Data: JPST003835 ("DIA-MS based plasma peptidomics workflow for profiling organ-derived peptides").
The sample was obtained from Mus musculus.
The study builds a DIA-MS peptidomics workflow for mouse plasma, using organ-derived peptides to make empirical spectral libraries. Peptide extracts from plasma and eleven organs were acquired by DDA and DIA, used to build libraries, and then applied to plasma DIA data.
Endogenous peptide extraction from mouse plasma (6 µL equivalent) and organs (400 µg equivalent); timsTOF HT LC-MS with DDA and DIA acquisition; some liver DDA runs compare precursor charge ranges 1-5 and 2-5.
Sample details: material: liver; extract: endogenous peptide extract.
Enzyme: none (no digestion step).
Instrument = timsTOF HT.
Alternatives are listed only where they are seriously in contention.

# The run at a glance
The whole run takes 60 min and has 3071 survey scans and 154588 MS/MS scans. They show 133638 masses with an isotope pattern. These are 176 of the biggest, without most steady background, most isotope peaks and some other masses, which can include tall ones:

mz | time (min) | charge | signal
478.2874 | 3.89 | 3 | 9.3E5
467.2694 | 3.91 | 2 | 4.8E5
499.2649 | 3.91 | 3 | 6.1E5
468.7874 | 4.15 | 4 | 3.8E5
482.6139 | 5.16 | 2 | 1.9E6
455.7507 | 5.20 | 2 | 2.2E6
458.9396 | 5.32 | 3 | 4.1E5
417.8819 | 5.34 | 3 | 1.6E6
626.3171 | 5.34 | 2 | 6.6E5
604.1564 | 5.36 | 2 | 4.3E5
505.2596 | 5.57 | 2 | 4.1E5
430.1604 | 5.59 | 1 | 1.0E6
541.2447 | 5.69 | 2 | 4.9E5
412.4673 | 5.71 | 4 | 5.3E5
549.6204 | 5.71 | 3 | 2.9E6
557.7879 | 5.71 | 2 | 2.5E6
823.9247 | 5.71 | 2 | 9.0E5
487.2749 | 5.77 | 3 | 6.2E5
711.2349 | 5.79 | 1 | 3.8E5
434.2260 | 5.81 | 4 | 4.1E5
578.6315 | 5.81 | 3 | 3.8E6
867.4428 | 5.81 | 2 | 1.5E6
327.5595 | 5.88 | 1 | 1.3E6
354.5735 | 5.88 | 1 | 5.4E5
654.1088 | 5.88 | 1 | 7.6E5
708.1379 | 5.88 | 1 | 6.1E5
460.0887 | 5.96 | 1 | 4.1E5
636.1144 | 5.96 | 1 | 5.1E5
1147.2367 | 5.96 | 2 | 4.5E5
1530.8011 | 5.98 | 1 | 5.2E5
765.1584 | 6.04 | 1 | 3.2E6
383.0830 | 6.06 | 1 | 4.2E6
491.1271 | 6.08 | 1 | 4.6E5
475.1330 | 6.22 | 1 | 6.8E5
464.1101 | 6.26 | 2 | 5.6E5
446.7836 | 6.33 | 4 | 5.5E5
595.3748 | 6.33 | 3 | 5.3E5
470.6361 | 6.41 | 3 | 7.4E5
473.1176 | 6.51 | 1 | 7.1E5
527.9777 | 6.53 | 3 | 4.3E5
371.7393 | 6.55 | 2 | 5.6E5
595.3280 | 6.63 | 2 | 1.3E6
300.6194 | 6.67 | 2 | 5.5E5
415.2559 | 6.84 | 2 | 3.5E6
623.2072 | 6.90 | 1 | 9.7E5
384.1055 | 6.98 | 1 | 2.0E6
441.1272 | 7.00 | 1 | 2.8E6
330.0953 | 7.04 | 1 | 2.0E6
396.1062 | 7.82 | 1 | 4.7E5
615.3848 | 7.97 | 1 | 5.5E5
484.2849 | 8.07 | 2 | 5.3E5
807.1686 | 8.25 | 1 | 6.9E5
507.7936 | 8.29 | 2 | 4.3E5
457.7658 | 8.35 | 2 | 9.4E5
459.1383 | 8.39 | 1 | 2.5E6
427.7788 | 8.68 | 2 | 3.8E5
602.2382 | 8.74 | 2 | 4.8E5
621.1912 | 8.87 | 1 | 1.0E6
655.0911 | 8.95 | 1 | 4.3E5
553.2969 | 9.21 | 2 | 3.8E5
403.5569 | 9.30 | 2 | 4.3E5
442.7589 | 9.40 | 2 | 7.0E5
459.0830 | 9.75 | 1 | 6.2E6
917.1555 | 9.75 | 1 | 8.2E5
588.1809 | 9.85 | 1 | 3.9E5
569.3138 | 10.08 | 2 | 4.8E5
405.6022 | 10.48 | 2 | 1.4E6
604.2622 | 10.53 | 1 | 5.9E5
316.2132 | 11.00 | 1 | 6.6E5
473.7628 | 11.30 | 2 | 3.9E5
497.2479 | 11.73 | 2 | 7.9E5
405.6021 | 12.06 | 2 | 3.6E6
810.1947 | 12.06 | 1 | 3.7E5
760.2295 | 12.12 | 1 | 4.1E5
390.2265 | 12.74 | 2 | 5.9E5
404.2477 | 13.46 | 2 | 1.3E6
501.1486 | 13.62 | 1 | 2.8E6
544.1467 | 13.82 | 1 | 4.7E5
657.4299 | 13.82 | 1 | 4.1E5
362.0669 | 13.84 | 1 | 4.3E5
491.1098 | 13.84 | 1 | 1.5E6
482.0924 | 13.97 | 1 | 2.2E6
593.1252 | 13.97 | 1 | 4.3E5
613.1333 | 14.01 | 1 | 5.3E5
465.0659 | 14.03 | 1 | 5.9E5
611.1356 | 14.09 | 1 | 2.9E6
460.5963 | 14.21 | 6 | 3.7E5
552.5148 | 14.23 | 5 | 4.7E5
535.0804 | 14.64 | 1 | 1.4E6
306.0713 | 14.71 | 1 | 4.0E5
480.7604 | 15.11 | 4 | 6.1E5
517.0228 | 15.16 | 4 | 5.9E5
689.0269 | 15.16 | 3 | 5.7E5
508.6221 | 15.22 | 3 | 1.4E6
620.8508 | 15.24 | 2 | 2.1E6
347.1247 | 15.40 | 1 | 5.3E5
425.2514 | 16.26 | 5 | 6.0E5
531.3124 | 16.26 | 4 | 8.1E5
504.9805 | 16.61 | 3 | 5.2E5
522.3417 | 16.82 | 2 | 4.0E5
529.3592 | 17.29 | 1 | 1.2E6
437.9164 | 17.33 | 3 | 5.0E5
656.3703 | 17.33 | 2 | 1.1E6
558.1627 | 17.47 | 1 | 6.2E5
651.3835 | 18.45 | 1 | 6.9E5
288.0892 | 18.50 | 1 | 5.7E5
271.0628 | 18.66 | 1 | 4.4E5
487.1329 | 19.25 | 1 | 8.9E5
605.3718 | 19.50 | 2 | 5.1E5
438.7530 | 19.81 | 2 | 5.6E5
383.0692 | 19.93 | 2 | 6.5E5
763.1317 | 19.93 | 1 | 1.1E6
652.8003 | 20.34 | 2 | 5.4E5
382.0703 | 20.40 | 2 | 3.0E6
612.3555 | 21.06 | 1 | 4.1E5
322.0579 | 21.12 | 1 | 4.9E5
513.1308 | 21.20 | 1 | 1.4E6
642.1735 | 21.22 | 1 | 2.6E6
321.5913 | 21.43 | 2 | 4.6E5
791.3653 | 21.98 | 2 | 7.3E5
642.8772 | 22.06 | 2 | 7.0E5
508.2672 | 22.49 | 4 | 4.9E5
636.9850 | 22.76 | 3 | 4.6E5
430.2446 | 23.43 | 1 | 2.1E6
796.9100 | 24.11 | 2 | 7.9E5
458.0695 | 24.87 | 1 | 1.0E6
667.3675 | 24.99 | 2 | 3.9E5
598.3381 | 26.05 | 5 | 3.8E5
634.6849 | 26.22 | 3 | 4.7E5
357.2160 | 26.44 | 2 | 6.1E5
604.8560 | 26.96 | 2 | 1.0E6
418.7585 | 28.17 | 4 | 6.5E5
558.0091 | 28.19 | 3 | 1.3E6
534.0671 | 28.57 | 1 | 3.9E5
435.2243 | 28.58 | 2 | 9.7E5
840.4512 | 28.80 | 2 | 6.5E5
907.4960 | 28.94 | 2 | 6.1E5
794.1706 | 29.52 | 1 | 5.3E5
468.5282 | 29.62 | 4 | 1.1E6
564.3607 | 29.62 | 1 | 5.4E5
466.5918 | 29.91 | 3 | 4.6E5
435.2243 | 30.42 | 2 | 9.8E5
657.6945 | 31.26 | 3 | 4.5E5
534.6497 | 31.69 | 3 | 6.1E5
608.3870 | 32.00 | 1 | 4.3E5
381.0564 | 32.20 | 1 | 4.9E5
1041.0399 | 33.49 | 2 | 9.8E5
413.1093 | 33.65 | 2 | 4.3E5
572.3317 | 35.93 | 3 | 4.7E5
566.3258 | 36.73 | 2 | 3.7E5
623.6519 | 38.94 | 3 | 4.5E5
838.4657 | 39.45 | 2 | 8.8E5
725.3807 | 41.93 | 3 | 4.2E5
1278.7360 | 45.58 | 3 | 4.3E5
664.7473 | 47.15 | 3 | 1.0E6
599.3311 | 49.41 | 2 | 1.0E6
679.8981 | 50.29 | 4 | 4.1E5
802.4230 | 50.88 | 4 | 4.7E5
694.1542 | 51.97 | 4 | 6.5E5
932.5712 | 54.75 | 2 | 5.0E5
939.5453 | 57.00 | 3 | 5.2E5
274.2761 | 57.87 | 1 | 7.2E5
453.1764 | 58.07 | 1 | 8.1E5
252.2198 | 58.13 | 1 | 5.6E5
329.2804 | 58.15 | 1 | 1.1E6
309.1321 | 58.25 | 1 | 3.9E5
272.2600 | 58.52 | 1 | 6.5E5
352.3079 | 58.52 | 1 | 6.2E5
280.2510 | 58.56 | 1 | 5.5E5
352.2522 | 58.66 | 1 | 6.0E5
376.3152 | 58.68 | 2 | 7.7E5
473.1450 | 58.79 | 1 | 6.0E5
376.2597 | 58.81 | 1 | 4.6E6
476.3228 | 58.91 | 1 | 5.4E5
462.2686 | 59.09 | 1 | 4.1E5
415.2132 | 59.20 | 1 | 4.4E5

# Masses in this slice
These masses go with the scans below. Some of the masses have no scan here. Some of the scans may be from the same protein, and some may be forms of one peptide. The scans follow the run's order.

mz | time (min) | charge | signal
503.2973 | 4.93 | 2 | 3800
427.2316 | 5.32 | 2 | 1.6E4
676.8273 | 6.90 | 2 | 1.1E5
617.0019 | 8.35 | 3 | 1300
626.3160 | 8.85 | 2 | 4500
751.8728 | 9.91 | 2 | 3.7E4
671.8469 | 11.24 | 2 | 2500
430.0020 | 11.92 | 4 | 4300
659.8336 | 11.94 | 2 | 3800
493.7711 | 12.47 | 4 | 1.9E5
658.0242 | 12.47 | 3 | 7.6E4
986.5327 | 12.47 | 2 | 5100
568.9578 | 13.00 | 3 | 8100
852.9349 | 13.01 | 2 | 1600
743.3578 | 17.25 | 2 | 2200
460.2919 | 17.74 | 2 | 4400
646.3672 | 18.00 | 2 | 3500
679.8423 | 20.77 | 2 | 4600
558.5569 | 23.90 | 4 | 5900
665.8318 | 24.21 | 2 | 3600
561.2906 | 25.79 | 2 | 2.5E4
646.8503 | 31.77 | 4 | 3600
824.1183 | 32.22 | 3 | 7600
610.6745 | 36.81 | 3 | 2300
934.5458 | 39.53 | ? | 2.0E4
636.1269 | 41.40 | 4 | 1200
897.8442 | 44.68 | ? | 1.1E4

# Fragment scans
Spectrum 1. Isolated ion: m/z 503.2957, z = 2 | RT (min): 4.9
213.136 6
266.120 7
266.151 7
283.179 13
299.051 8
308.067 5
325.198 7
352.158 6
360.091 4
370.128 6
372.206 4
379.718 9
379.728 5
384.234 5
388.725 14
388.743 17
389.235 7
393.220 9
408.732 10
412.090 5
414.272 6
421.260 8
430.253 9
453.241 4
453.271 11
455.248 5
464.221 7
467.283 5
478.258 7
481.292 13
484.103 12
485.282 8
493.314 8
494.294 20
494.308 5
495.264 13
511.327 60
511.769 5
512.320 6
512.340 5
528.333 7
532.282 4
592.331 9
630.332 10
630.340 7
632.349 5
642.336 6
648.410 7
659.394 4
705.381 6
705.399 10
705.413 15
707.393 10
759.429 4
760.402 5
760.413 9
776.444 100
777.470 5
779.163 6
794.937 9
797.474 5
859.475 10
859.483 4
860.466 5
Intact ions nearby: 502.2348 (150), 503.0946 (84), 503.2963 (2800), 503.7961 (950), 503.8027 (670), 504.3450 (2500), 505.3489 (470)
Possible sequences:
#1 TKAGHPPAVK - secure, 99%
Protein: Death-associated protein 1 (Dap, Q91XC8)
Fragment matches:
m/z 414.272: y4
m/z 511.327: y5
m/z 705.399: y7
m/z 776.444: y8
m/z 388.725: y8^2+
m/z 495.264: b5
m/z 592.331: b6
m/z 760.413: b8
m/z 859.475: b9
m/z 759.429: y8-NH3
m/z 283.179: b3-H2O
m/z 494.294: precursor-H2O^2+
m/z 266.151: PPA internal

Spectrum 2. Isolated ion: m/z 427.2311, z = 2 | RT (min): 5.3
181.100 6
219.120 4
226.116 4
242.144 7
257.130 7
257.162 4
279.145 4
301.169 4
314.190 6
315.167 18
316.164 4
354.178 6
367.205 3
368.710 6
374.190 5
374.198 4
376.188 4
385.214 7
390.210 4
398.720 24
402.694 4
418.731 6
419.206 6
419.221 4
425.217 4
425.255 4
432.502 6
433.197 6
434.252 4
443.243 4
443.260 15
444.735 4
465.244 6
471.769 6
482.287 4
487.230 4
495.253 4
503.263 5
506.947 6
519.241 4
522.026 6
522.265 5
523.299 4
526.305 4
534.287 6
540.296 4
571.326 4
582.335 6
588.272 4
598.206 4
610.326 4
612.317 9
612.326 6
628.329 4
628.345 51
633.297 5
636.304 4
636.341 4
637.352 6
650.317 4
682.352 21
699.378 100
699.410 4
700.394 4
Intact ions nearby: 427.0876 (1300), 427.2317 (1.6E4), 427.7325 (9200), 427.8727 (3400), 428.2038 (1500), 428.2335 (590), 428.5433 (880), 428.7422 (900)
Possible sequences:
#1 GPAGQKPQA - secure, 99%
Protein: Sphingosine kinase 2 (Sphk2, Q9JIA7)
Fragment matches:
m/z 315.167: y3
m/z 443.260: y4
m/z 571.326: y5
m/z 628.345: y6
m/z 699.378: y7
m/z 398.720: y8^2+
m/z 226.116: b3
m/z 636.341: b7
m/z 682.352: y7-NH3
m/z 390.210: y8-NH3^2+
m/z 522.265: b6-NH3
m/z 374.190: b8-NH3^2+
m/z 257.162: QK internal
m/z 354.178: PAGQ internal

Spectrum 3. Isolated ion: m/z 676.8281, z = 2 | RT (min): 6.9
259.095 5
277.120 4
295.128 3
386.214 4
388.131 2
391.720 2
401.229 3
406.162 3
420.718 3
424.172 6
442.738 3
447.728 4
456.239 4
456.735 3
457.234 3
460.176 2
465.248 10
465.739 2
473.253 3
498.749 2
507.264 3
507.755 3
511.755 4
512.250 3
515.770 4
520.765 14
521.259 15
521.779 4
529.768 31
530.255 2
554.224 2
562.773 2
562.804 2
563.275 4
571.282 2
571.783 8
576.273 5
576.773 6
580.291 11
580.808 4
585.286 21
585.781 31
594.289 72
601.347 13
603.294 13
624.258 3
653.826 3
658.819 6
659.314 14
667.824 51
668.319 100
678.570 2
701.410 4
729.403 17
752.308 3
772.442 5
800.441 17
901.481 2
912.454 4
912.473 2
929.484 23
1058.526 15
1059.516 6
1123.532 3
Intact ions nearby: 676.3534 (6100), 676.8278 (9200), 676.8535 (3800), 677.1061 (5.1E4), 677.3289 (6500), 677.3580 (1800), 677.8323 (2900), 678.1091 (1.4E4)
Possible sequences:
#1 QTRSKQAEEEF - secure, 99%
Protein: Threonine--tRNA ligase 1, cytoplasmic (Tars1, Q9D0R2)
Fragment matches:
m/z 295.128: y2
m/z 424.172: y3
m/z 624.258: y5
m/z 752.308: y6
m/z 1123.532: y9
m/z 386.214: b3
m/z 473.253: b4
m/z 601.347: b5
m/z 729.403: b6
m/z 800.441: b7
m/z 929.484: b8
m/z 465.248: b8^2+
m/z 1058.526: b9
m/z 529.768: b9^2+
m/z 594.289: b10^2+
m/z 277.120: y2-H2O
m/z 406.162: y3-H2O
m/z 391.720: b7-H2O^2+
m/z 912.454: b8-NH3
m/z 456.239: b8-H2O^2+
m/z 456.735: b8-NH3^2+
m/z 520.765: b9-H2O^2+
m/z 521.259: b9-NH3^2+
m/z 585.286: b10-H2O^2+
m/z 585.781: b10-NH3^2+
m/z 701.410: a6
m/z 772.442: a7
m/z 667.824: precursor-H2O^2+
m/z 668.319: precursor-NH3^2+
m/z 259.095: EE internal
m/z 457.234: b8-NH3^2+ 13C

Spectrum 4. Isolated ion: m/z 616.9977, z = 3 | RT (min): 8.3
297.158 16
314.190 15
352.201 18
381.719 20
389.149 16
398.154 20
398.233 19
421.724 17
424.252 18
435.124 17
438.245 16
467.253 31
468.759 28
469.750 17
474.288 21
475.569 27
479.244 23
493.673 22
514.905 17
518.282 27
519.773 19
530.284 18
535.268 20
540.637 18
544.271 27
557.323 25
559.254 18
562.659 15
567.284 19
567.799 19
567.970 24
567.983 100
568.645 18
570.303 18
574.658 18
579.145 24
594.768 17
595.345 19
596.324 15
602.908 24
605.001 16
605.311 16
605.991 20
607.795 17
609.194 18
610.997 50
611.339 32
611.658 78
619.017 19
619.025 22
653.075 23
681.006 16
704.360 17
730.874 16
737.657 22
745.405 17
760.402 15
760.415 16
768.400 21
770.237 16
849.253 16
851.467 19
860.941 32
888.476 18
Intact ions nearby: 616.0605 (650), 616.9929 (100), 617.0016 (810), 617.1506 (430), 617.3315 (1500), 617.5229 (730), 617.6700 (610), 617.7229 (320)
Possible sequences:
#1 KGQKVGEFSGANKEKLE - secure, 99%
Protein: Thioredoxin (Txn, P10639)
Fragment matches:
m/z 518.282: y4
m/z 760.415: y6
m/z 888.476: y8
m/z 704.360: y13^2+
m/z 768.400: y14^2+
m/z 860.941: y16^2+
m/z 730.874: b14^2+
m/z 851.467: b16^2+
m/z 297.158: b3-NH3
m/z 610.997: precursor-H2O^3+

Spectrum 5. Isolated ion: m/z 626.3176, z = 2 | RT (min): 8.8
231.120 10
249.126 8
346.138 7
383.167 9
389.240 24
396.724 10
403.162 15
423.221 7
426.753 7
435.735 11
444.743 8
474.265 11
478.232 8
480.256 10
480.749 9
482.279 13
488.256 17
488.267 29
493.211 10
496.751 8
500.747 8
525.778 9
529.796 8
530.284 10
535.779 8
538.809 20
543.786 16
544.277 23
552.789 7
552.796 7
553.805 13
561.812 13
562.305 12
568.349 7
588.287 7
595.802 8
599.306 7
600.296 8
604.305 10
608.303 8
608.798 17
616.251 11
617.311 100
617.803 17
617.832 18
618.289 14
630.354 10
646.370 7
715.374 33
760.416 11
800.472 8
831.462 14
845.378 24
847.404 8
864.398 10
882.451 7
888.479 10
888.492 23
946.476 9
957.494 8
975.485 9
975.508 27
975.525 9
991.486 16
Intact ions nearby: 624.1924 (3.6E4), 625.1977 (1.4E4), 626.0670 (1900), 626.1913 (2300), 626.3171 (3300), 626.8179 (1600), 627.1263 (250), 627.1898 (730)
Relative to scan 4, this peptide measures about 597.35 Da lighter. The peaks in common include that scan's y6 and y8. Moved by the same mass, divided by the ion's charge: scan 4's b16^2+ to 552.789 (b10^2+ here).
Possible sequences:
#1 EFSGANKEKLE - secure, 99%
Protein: Thioredoxin (Txn, P10639)
Fragment matches:
m/z 389.240: y3
m/z 646.370: y5
m/z 760.416: y6
m/z 831.462: y7
m/z 888.479: y8
m/z 444.743: y8^2+
m/z 975.508: y9
m/z 488.256: y9^2+
m/z 991.486: b9
m/z 552.789: b10^2+
m/z 435.735: y8-H2O^2+
m/z 957.494: y9-H2O
m/z 346.138: b3-H2O
m/z 403.162: b4-H2O
m/z 845.378: b8-H2O
m/z 543.786: b10-H2O^2+
m/z 544.277: b10-NH3^2+
m/z 249.126: a2
m/z 617.311: precursor-H2O^2+
m/z 617.803: precursor-NH3^2+

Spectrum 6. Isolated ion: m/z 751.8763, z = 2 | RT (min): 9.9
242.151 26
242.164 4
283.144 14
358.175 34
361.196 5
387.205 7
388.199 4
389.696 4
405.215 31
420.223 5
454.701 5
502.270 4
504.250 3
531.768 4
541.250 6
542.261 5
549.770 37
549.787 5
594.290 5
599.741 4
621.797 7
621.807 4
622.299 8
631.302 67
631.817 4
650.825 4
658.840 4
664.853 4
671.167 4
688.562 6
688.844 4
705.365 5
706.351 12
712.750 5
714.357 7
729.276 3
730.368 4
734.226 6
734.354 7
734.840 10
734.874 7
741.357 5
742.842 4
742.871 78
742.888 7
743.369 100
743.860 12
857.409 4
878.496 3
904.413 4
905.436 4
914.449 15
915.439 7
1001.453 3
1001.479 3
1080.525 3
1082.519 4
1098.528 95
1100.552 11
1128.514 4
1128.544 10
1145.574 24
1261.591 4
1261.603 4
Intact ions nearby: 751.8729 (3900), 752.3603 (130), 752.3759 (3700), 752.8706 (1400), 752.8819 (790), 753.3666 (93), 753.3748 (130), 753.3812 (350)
Possible sequences:
#1 QLYPSGQRSQPGQG - secure, 99%
Protein: Malonate--CoA ligase ACSF3, mitochondrial (Acsf3, Q3URE1)
Fragment matches:
m/z 358.175: y4
m/z 914.449: y9
m/z 1001.479: y10
m/z 1098.528: y11
m/z 549.770: y11^2+
m/z 1261.591: y12
m/z 631.302: y12^2+
m/z 242.151: b2
m/z 405.215: b3
m/z 502.270: b4
m/z 1145.574: b10
m/z 714.357: b13^2+
m/z 1080.525: y11-H2O
m/z 541.250: y11-NH3^2+
m/z 622.299: y12-H2O^2+
m/z 387.205: b3-H2O
m/z 1128.544: b10-NH3
m/z 742.871: precursor-H2O^2+
m/z 743.369: precursor-NH3^2+

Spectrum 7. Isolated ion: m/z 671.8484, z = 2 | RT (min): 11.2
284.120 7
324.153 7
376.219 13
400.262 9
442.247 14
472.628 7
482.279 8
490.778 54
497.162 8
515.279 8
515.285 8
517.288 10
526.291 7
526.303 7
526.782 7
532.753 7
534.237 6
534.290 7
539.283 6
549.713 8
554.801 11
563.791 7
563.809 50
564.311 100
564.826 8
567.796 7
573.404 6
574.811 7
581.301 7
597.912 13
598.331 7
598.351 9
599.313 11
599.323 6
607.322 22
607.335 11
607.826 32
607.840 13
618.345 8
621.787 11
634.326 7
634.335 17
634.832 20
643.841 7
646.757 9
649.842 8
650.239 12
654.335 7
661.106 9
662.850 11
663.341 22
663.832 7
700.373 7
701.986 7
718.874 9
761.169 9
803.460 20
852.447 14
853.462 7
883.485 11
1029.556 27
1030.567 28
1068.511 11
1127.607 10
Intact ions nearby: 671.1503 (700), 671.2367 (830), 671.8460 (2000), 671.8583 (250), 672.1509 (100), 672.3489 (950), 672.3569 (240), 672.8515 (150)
Possible sequences:
#1 (ac)-SSPPEGKLETKAG - secure, 99%
Protein: Death-associated protein 1 (Dap, Q91XC8)
Fragment matches:
m/z 376.219: y4
m/z 618.345: y6
m/z 803.460: y8
m/z 1029.556: y10
m/z 515.285: y10^2+
m/z 563.809: y11^2+
m/z 607.322: y12^2+
m/z 1068.511: b10
m/z 634.326: b12^2+
m/z 554.801: y11-H2O^2+
m/z 324.153: PPE internal
m/z 607.826: y12^2+ 13C
m/z 1030.567: y10 13C

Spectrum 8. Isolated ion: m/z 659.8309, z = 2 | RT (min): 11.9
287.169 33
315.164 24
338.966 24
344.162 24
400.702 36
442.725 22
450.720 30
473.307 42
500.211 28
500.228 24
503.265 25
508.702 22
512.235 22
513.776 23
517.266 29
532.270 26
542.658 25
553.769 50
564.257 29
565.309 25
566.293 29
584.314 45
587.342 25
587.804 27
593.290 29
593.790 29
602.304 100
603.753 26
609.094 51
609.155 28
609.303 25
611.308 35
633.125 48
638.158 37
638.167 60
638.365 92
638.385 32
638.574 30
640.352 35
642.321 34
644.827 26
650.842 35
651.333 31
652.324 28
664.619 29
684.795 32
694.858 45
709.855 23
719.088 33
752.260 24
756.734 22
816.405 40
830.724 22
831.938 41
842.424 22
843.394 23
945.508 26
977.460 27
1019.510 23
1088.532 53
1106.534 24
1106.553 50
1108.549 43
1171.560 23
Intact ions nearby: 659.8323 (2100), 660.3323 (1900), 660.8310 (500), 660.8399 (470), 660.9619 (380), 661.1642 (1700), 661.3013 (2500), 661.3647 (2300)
Possible sequences:
#1 TSWKTMRQSPP - secure, 98%
Protein: Ferroptosis suppressor protein 1 (Aifm2, Q8BUE4)
Fragment matches:
m/z 584.314: y5
m/z 816.405: y7
m/z 609.303: y10^2+
m/z 503.265: b4
m/z 1019.510: b8
m/z 1106.534: b9
m/z 553.769: b9^2+
m/z 602.304: b10^2+
m/z 566.293: y5-H2O
m/z 1088.532: b9-H2O
m/z 593.290: b10-H2O^2+
m/z 593.790: b10-NH3^2+

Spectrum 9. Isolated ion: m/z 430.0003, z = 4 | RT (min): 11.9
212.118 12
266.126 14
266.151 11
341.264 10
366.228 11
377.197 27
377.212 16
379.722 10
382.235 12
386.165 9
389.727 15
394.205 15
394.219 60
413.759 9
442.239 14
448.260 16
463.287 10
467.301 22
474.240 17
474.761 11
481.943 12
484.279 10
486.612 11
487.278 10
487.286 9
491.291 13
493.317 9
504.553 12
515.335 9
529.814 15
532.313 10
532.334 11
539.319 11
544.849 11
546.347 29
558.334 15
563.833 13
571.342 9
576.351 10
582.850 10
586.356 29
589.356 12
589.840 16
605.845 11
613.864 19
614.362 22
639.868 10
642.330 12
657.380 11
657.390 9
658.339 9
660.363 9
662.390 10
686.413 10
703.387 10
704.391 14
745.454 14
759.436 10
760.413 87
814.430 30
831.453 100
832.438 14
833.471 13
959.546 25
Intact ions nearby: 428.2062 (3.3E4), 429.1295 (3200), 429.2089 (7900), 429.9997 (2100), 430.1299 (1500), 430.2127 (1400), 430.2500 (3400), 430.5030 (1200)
Possible sequences:
#1 KAGHPPAVKAGGMRIVQ - secure, 99%
Protein: Death-associated protein 1 (Dap, Q91XC8)
Fragment matches:
m/z 515.335: y4
m/z 703.387: y6
m/z 760.413: y7
m/z 831.453: y8
m/z 959.546: y9
m/z 529.814: y10^2+
m/z 613.864: y12^2+
m/z 662.390: y13^2+
m/z 759.436: y15^2+
m/z 394.219: b4
m/z 379.722: b8^2+
m/z 491.291: b15^3+
m/z 814.430: y8-NH3
m/z 377.197: b4-NH3
m/z 474.240: b5-NH3
m/z 642.330: b7-NH3
m/z 366.228: a4
m/z 266.126: AGH internal
m/z 266.151: PPA internal
m/z 467.301: PAVKA internal
m/z 493.317: PPAVK internal
m/z 614.362: y12^2+ 13C

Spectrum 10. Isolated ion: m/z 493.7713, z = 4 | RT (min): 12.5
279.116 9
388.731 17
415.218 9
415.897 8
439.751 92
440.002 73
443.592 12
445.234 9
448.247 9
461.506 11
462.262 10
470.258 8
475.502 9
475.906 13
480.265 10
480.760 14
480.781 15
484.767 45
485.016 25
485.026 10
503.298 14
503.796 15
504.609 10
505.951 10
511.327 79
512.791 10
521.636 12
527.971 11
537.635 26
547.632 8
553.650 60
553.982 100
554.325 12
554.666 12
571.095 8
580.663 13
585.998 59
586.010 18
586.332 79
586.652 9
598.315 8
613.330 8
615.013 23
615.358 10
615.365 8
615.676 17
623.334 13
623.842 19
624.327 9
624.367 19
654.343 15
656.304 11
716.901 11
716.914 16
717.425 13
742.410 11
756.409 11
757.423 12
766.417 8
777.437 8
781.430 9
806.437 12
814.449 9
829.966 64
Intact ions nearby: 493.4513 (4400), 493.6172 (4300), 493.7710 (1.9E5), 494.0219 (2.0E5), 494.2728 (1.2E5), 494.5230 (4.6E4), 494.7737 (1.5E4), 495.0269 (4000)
Possible sequences:
#1 (ac)-SSPPEGKLETKAGHPPAVK - secure, 99%
Protein: Death-associated protein 1 (Dap, Q91XC8)
Fragment matches:
m/z 511.327: y5
m/z 388.731: y8^2+
m/z 503.298: y10^2+
m/z 624.367: y12^2+
m/z 716.914: y14^2+
m/z 781.430: y15^2+
m/z 829.966: y16^2+
m/z 553.650: y16^3+
m/z 585.998: y17^3+
m/z 439.751: y17^4+
m/z 615.013: y18^3+
m/z 461.506: y18^4+
m/z 615.358: y12-H2O^2+
m/z 440.002: y17^4+ 13C
m/z 503.796: y10^2+ 13C
m/z 553.982: y16^3+ 13C
m/z 586.332: y17^3+ 13C

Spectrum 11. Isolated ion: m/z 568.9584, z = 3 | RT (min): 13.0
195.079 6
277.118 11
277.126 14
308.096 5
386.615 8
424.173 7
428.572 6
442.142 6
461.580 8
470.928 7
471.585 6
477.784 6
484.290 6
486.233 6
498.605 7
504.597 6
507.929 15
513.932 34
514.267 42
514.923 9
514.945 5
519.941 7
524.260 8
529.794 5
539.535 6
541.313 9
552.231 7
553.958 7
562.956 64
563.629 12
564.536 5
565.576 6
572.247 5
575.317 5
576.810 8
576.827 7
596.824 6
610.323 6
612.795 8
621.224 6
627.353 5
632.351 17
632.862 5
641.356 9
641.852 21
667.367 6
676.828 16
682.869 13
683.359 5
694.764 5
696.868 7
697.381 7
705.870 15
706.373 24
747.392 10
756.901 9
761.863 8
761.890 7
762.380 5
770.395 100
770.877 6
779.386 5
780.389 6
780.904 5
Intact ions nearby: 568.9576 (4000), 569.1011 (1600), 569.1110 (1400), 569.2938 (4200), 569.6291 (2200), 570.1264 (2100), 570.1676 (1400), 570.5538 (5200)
Against scan 3, this peptide measures about 352.21 Da heavier. Recurring here: scan 3's y3. Shifted by that mass, divided by the ion's charge: that scan's b8^2+ to 641.356 (b11^2+ here), b9^2+ to 705.870 (b12^2+ here), b10^2+ to 770.395 (b13^2+ here).
Possible sequences:
#1 (pyro)-QLKQTRSKQAEEEF - secure, 99%
Protein: Threonine--tRNA ligase 1, cytoplasmic (Tars1, Q9D0R2)
Fragment matches:
m/z 424.173: y3
m/z 612.795: y10^2+
m/z 676.828: y11^2+
m/z 541.313: b9^2+
m/z 576.827: b10^2+
m/z 641.356: b11^2+
m/z 705.870: b12^2+
m/z 770.395: b13^2+
m/z 277.118: y2-H2O
m/z 632.351: b11-H2O^2+
m/z 696.868: b12-H2O^2+
m/z 761.890: b13-NH3^2+
m/z 562.956: precursor-H2O^3+
m/z 706.373: b12^2+ 13C

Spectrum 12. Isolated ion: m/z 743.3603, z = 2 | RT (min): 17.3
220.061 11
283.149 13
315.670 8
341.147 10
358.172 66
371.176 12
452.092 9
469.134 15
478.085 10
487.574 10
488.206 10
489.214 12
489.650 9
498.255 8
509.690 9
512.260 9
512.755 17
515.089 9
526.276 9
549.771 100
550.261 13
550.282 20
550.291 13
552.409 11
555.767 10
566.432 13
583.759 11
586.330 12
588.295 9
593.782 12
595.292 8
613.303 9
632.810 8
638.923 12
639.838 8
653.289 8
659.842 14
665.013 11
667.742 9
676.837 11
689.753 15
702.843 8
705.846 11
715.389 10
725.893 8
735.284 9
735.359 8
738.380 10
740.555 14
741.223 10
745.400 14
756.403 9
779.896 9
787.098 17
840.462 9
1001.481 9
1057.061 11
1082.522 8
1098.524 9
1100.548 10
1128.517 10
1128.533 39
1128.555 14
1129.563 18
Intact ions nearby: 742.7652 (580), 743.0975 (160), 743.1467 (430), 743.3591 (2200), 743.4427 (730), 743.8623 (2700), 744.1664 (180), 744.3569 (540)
Compared with scan 6, the neutral mass is about 17.03 Da lighter. Recurring here: scan 6's y4, y10, y11 and y11^2+. Moved by the same mass, divided by the ion's charge: scan 6's b10 to 1128.533, b13^2+ to 705.846.
Possible sequences:
#1 (pyro)-QLYPSGQRSQPGQG - probable, 90%
Protein: Malonate--CoA ligase ACSF3, mitochondrial (Acsf3, Q3URE1)
Fragment matches:
m/z 358.172: y4
m/z 1001.481: y10
m/z 1098.524: y11
m/z 549.771: y11^2+
m/z 1128.533: b10
m/z 613.303: b11^2+
m/z 705.846: b13^2+
m/z 341.147: y4-NH3
m/z 555.767: b10-H2O^2+
m/z 632.810: b12-H2O^2+
m/z 1100.548: a10
m/z 526.276: PSGQR internal

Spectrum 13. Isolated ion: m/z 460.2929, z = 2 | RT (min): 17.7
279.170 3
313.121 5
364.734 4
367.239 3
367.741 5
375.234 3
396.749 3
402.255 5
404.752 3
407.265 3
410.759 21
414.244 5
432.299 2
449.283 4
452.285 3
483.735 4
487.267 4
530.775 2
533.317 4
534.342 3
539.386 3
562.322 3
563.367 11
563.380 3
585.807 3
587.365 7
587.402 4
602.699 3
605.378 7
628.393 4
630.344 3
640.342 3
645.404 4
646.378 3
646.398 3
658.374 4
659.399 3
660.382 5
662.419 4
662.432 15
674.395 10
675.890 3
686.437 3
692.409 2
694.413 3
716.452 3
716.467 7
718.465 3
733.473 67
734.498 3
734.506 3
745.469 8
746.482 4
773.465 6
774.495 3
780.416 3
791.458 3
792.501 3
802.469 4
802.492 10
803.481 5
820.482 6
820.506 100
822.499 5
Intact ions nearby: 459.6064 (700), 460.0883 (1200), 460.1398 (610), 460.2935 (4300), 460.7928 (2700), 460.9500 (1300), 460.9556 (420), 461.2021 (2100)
Possible sequences:
#1 VSAVRFLK - secure, 99%
Protein: Carnitine O-palmitoyltransferase 2, mitochondrial (Cpt2, P52825)
Fragment matches:
m/z 407.265: y3
m/z 563.367: y4
m/z 662.432: y5
m/z 733.473: y6
m/z 367.239: y6^2+
m/z 820.506: y7
m/z 410.759: y7^2+
m/z 660.382: b6
m/z 773.465: b7
m/z 645.404: y5-NH3
m/z 716.452: y6-NH3
m/z 802.492: y7-H2O
m/z 803.481: y7-NH3
m/z 745.469: a7
m/z 414.244: SAVR internal

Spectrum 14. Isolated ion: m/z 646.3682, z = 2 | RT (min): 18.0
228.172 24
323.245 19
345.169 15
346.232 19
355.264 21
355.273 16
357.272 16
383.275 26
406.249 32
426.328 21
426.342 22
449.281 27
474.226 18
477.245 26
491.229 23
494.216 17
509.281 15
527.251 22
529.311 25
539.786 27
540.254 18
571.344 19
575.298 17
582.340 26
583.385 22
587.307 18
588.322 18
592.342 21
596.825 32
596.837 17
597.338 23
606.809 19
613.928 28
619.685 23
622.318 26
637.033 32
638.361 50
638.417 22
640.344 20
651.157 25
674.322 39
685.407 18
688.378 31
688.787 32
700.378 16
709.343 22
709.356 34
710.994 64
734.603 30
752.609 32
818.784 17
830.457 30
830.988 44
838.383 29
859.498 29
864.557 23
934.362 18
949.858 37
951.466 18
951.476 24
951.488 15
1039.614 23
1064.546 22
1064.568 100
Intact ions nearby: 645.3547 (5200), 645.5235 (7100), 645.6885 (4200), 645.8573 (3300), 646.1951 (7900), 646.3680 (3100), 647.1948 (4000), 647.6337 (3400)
Possible sequences:
#1 VKLIESKEAFQ - secure, 99%
Protein: Thioredoxin (Txn, P10639)
Fragment matches:
m/z 494.216: y4
m/z 622.318: y5
m/z 709.356: y6
m/z 838.383: y7
m/z 951.476: y8
m/z 1064.568: y9
m/z 596.837: y10^2+
m/z 228.172: b2
m/z 583.385: b5
m/z 588.322: y10-NH3^2+
m/z 323.245: b3-H2O
m/z 597.338: y10^2+ 13C

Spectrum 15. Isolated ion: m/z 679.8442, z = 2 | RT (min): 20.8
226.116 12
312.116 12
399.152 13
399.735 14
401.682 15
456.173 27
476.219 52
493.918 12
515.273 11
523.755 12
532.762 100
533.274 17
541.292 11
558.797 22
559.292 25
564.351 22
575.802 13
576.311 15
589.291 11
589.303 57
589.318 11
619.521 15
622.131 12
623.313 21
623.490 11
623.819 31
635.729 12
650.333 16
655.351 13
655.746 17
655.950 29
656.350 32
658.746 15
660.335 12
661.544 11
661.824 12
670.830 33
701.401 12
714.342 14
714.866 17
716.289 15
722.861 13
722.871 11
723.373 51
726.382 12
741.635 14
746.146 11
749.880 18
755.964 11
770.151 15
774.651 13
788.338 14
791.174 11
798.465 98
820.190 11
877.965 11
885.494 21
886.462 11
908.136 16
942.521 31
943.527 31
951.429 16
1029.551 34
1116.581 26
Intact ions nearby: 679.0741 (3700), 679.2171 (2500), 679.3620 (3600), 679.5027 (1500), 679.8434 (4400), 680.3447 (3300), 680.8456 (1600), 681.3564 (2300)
Possible sequences:
#1 (ac)-AESSGSPHRLLY - secure, 99%
Protein: RPA-interacting protein (Rpain, Q9CWY9)
Fragment matches:
m/z 564.351: y4
m/z 701.401: y5
m/z 798.465: y6
m/z 399.735: y6^2+
m/z 885.494: y7
m/z 942.521: y8
m/z 1029.551: y9
m/z 515.273: y9^2+
m/z 1116.581: y10
m/z 558.797: y10^2+
m/z 623.313: y11^2+
m/z 951.429: b9
m/z 476.219: b9^2+
m/z 532.762: b10^2+
m/z 589.303: b11^2+
m/z 312.116: b3-H2O
m/z 399.152: b4-H2O
m/z 456.173: b5-H2O
m/z 523.755: b10-H2O^2+
m/z 670.830: precursor-H2O^2+
m/z 623.819: y11^2+ 13C
m/z 943.527: y8 13C

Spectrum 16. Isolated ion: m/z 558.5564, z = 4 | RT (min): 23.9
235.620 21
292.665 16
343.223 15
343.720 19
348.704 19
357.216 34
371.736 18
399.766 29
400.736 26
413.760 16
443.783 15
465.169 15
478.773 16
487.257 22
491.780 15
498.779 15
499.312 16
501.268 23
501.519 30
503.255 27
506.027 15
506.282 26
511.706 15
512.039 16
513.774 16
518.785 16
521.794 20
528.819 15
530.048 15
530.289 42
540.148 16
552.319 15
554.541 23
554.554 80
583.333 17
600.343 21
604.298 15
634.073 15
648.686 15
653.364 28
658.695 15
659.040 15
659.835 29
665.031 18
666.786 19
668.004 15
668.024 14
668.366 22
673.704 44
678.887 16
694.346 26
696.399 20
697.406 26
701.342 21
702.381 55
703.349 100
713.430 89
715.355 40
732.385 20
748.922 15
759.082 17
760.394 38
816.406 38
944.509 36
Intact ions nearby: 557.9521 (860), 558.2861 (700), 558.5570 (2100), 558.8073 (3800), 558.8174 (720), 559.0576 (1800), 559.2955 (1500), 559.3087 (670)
Possible sequences:
#1 KSRDLLISTSWKTMRQSPP - secure, 99%
Protein: Ferroptosis suppressor protein 1 (Aifm2, Q8BUE4)
Fragment matches:
m/z 292.665: y5^2+
m/z 715.355: y6
m/z 816.406: y7
m/z 944.509: y8
m/z 659.835: y11^2+
m/z 703.349: y12^2+
m/z 487.257: b4
m/z 600.343: b5
m/z 713.430: b6
m/z 357.216: b6^2+
m/z 413.760: b7^2+
m/z 506.282: b13^3+
m/z 673.704: b17^3+
m/z 694.346: y12-H2O^2+
m/z 235.620: b4-NH3^2+
m/z 696.399: b6-NH3
m/z 348.704: b6-NH3^2+

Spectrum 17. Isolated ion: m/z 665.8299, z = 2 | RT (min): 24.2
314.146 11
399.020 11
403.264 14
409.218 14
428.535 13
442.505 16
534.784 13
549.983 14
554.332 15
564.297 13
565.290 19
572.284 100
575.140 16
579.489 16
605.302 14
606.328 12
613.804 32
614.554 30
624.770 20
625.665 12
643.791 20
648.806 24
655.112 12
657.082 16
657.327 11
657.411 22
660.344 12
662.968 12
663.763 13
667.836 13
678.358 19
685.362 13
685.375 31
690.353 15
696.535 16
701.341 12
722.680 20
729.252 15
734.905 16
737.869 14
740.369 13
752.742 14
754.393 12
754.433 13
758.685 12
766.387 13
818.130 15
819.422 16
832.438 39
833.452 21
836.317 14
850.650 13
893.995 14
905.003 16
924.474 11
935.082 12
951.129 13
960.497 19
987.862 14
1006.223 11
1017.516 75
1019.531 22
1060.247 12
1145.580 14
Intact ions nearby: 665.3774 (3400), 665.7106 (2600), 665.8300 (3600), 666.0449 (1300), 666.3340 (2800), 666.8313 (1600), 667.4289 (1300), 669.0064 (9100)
Possible sequences:
#1 NAQGQFLYAYR - secure, 99%
Protein: tRNA endonuclease ANKZF1 (Ankzf1, Q80UU1)
Fragment matches:
m/z 409.218: y3
m/z 572.284: y4
m/z 685.362: y5
m/z 832.438: y6
m/z 960.497: y7
m/z 1017.516: y8
m/z 1145.580: y9
m/z 314.146: b3
m/z 657.327: precursor-NH3^2+

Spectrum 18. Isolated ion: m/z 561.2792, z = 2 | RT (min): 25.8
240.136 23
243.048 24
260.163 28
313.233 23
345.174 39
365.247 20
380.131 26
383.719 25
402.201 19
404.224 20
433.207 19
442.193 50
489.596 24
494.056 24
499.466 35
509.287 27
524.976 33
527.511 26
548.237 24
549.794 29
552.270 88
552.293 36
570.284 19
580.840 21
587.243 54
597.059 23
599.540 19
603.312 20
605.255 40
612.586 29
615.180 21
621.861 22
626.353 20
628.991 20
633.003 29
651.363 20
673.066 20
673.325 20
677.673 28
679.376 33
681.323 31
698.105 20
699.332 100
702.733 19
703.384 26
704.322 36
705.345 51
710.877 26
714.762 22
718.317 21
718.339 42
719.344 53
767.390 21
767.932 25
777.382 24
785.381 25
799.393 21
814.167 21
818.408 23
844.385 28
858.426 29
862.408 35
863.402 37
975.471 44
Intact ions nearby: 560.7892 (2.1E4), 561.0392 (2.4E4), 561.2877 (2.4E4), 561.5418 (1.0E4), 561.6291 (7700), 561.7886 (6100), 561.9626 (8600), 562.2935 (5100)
Possible sequences:
#1 SAVSGPAEYLQ - secure, 99%
Protein: Carnitine O-palmitoyltransferase 2, mitochondrial (Cpt2, P52825)
Fragment matches:
m/z 260.163: y2
m/z 552.270: y4
m/z 777.382: y7
m/z 345.174: b4
m/z 402.201: b5
m/z 570.284: b7
m/z 699.332: b8
m/z 862.408: b9
m/z 975.471: b10
m/z 240.136: b3-H2O
m/z 681.323: b8-H2O
m/z 844.385: b9-H2O

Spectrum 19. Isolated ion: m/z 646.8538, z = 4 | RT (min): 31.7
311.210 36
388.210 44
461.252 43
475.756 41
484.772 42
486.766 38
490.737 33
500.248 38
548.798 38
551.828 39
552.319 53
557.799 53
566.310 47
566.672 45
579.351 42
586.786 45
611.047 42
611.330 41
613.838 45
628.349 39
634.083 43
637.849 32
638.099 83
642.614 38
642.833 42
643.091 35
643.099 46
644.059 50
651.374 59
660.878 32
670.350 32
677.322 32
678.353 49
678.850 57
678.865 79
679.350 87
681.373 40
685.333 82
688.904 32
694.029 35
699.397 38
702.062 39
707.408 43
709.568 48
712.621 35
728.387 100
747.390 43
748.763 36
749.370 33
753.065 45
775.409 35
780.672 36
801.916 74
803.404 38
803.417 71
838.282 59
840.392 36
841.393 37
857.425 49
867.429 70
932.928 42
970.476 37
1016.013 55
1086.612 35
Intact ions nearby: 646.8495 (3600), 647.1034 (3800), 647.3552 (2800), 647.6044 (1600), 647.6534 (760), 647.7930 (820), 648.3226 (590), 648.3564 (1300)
Possible sequences:
#1 KTVPKTVDNFVALATGEKGFGYKN - probable, 90%
Protein: Peptidyl-prolyl cis-trans isomerase B (Ppib, P24369)
Fragment matches:
m/z 685.333: y6
m/z 500.248: y9^2+
m/z 642.833: y12^2+
m/z 678.353: y13^2+
m/z 1016.013: y19^2+
m/z 707.408: b13^2+
m/z 702.062: b20^3+
m/z 775.409: b22^3+
m/z 311.210: b3-H2O
m/z 678.850: y13^2+ 13C
m/z 679.350: y13^2+ 13C2

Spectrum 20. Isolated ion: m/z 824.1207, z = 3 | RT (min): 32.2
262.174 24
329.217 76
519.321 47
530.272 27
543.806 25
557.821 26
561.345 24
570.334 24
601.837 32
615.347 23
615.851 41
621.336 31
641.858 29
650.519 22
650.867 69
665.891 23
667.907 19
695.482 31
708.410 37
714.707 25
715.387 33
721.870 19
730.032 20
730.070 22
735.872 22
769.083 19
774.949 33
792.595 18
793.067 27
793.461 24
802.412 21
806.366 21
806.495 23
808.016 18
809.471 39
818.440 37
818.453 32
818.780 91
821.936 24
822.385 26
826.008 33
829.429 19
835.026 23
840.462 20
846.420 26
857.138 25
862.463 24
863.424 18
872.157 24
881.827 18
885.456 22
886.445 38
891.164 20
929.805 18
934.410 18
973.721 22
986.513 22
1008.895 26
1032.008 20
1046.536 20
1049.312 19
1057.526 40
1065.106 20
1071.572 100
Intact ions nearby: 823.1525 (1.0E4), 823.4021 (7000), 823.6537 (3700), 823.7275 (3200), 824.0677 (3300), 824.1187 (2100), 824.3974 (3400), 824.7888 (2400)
Possible sequences:
#1 KTVPKTVDNFVALATGEKGFGYK - probable, 90%
Protein: Peptidyl-prolyl cis-trans isomerase B (Ppib, P24369)
Fragment matches:
m/z 885.456: y8
m/z 986.513: y9
m/z 1057.526: y10
m/z 621.336: y12^2+
m/z 1071.572: y20^2+
m/z 329.217: b3
m/z 615.347: b11^2+
m/z 650.867: b12^2+
m/z 793.461: b15^2+
m/z 735.872: y14-NH3^2+
m/z 641.858: b12-H2O^2+
m/z 818.440: precursor-NH3^3+
m/z 818.780: precursor-NH3^3+ 13C

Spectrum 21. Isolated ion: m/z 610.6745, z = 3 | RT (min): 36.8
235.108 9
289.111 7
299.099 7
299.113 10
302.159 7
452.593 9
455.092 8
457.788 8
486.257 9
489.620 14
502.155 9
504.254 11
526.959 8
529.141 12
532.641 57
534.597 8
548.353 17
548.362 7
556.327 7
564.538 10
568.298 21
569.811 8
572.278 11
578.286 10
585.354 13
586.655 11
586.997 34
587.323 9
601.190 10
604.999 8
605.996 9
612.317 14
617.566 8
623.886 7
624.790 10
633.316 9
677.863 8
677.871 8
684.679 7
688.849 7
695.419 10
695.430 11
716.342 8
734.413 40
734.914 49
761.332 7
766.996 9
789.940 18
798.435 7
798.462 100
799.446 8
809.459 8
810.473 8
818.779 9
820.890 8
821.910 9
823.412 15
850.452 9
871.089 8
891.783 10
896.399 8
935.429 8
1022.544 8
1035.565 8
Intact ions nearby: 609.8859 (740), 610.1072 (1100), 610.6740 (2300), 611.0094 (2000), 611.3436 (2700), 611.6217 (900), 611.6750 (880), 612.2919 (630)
Possible sequences:
#1 AYKIRYPENFFLLR - secure, 99%
Protein: Serine/threonine-protein phosphatase PP1-alpha catalytic subunit (Ppp1ca, P62137)
Fragment matches:
m/z 548.353: y4
m/z 695.419: y5
m/z 809.459: y6
m/z 1035.565: y8
m/z 677.871: y10^2+
m/z 734.413: y11^2+
m/z 798.462: y12^2+
m/z 532.641: y12^3+
m/z 586.997: y13^3+
m/z 235.108: b2
m/z 568.298: b9^2+
m/z 789.940: y12-NH3^2+
m/z 633.316: b10-NH3^2+
m/z 604.999: precursor-NH3^3+
m/z 734.914: y11^2+ 13C

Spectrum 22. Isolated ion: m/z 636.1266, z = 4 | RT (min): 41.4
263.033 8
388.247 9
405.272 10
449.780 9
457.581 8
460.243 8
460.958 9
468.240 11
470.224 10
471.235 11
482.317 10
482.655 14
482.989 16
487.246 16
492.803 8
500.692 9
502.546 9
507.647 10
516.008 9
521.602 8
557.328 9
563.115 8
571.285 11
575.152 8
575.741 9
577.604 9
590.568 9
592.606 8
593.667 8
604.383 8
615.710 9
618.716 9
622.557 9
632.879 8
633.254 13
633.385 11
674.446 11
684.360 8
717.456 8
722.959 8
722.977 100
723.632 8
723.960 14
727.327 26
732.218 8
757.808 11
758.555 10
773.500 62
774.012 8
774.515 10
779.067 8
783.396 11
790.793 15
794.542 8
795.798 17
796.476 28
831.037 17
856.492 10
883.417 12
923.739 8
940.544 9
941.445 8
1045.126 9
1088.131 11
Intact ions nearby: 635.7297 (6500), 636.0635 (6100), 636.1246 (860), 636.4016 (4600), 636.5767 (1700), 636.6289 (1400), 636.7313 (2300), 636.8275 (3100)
Possible sequences:
#1 GVPLSGDQEITPELLPRKPRLLI - probable, 90%
Protein: Sphingosine kinase 2 (Sphk2, Q9JIA7)
Fragment matches:
m/z 674.446: y11^2+
m/z 722.977: y12^2+
m/z 482.317: y12^3+
m/z 773.500: y13^2+
m/z 516.008: y13^3+
m/z 1088.131: y19^2+
m/z 795.798: y21^3+
m/z 883.417: b9
m/z 470.224: PLSGD internal
m/z 482.655: y12^3+ 13C
m/z 482.989: y12^3+ 13C2

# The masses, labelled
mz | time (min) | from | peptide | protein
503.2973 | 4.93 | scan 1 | TKAGHPPAVK | Dap
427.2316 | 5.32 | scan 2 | GPAGQKPQA | Sphk2
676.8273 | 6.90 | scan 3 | QTRSKQAEEEF | Tars1
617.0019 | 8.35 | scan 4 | KGQKVGEFSGANKEKLE | Txn
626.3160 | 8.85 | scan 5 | EFSGANKEKLE | Txn
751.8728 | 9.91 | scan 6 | QLYPSGQRSQPGQG | Acsf3
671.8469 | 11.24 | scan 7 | (ac)-SSPPEGKLETKAG | Dap
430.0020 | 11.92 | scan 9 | KAGHPPAVKAGGMRIVQ | Dap
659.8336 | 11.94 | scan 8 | TSWKTMRQSPP | Aifm2
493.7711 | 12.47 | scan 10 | (ac)-SSPPEGKLETKAGHPPAVK | Dap
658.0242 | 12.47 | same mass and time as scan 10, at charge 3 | (ac)-SSPPEGKLETKAGHPPAVK | Dap
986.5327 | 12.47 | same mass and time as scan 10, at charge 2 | (ac)-SSPPEGKLETKAGHPPAVK | Dap
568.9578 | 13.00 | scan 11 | (pyro)-QLKQTRSKQAEEEF | Tars1
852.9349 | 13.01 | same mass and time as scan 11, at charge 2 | (pyro)-QLKQTRSKQAEEEF | Tars1
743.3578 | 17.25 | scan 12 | (pyro)-QLYPSGQRSQPGQG | Acsf3
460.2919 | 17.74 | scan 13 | VSAVRFLK | Cpt2
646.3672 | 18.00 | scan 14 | VKLIESKEAFQ | Txn
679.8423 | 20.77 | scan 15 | (ac)-AESSGSPHRLLY | Rpain
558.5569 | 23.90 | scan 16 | KSRDLLISTSWKTMRQSPP | Aifm2
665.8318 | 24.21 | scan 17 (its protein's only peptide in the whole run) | NAQGQFLYAYR | Ankzf1 (rests on one peptide)
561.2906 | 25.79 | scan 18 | SAVSGPAEYLQ | Cpt2
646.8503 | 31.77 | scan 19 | KTVPKTVDNFVALATGEKGFGYKN | Ppib
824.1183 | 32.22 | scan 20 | KTVPKTVDNFVALATGEKGFGYK | Ppib
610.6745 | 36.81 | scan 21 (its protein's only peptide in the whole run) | AYKIRYPENFFLLR | Ppp1ca (rests on one peptide)
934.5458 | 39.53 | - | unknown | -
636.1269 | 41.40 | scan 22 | GVPLSGDQEITPELLPRKPRLLI | Sphk2
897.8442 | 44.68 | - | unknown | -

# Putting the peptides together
- Scans 1, 7, 9 and 10: 4 peptides of Death-associated protein 1 (Dap, Q91XC8). These scans cover residues 2-28 of its 102 residues.
- Scans 2 and 22: 2 peptides of Sphingosine kinase 2 (Sphk2, Q9JIA7). These scans cover residues 128-150 and 609-617 of its 617 residues.
- Scans 3 and 11: 2 peptides of Threonine--tRNA ligase 1, cytoplasmic (Tars1, Q9D0R2). These scans cover residues 709-722 of its 722 residues.
- Scans 4, 5 and 14: 3 peptides of Thioredoxin (Txn, P10639). These scans cover residues 2-12 and 82-98 of its 105 residues.
- Scans 8 and 16: 2 peptides of Ferroptosis suppressor protein 1 (Aifm2, Q8BUE4). These scans cover residues 355-373 of its 373 residues.
- Scans 13 and 18: 2 peptides of Carnitine O-palmitoyltransferase 2, mitochondrial (Cpt2, P52825). These scans cover residues 26-36 and 157-164 of its 658 residues.
- Scans 19 and 20: 2 peptides of Peptidyl-prolyl cis-trans isomerase B (Ppib, P24369). These scans cover residues 67-90 of its 216 residues.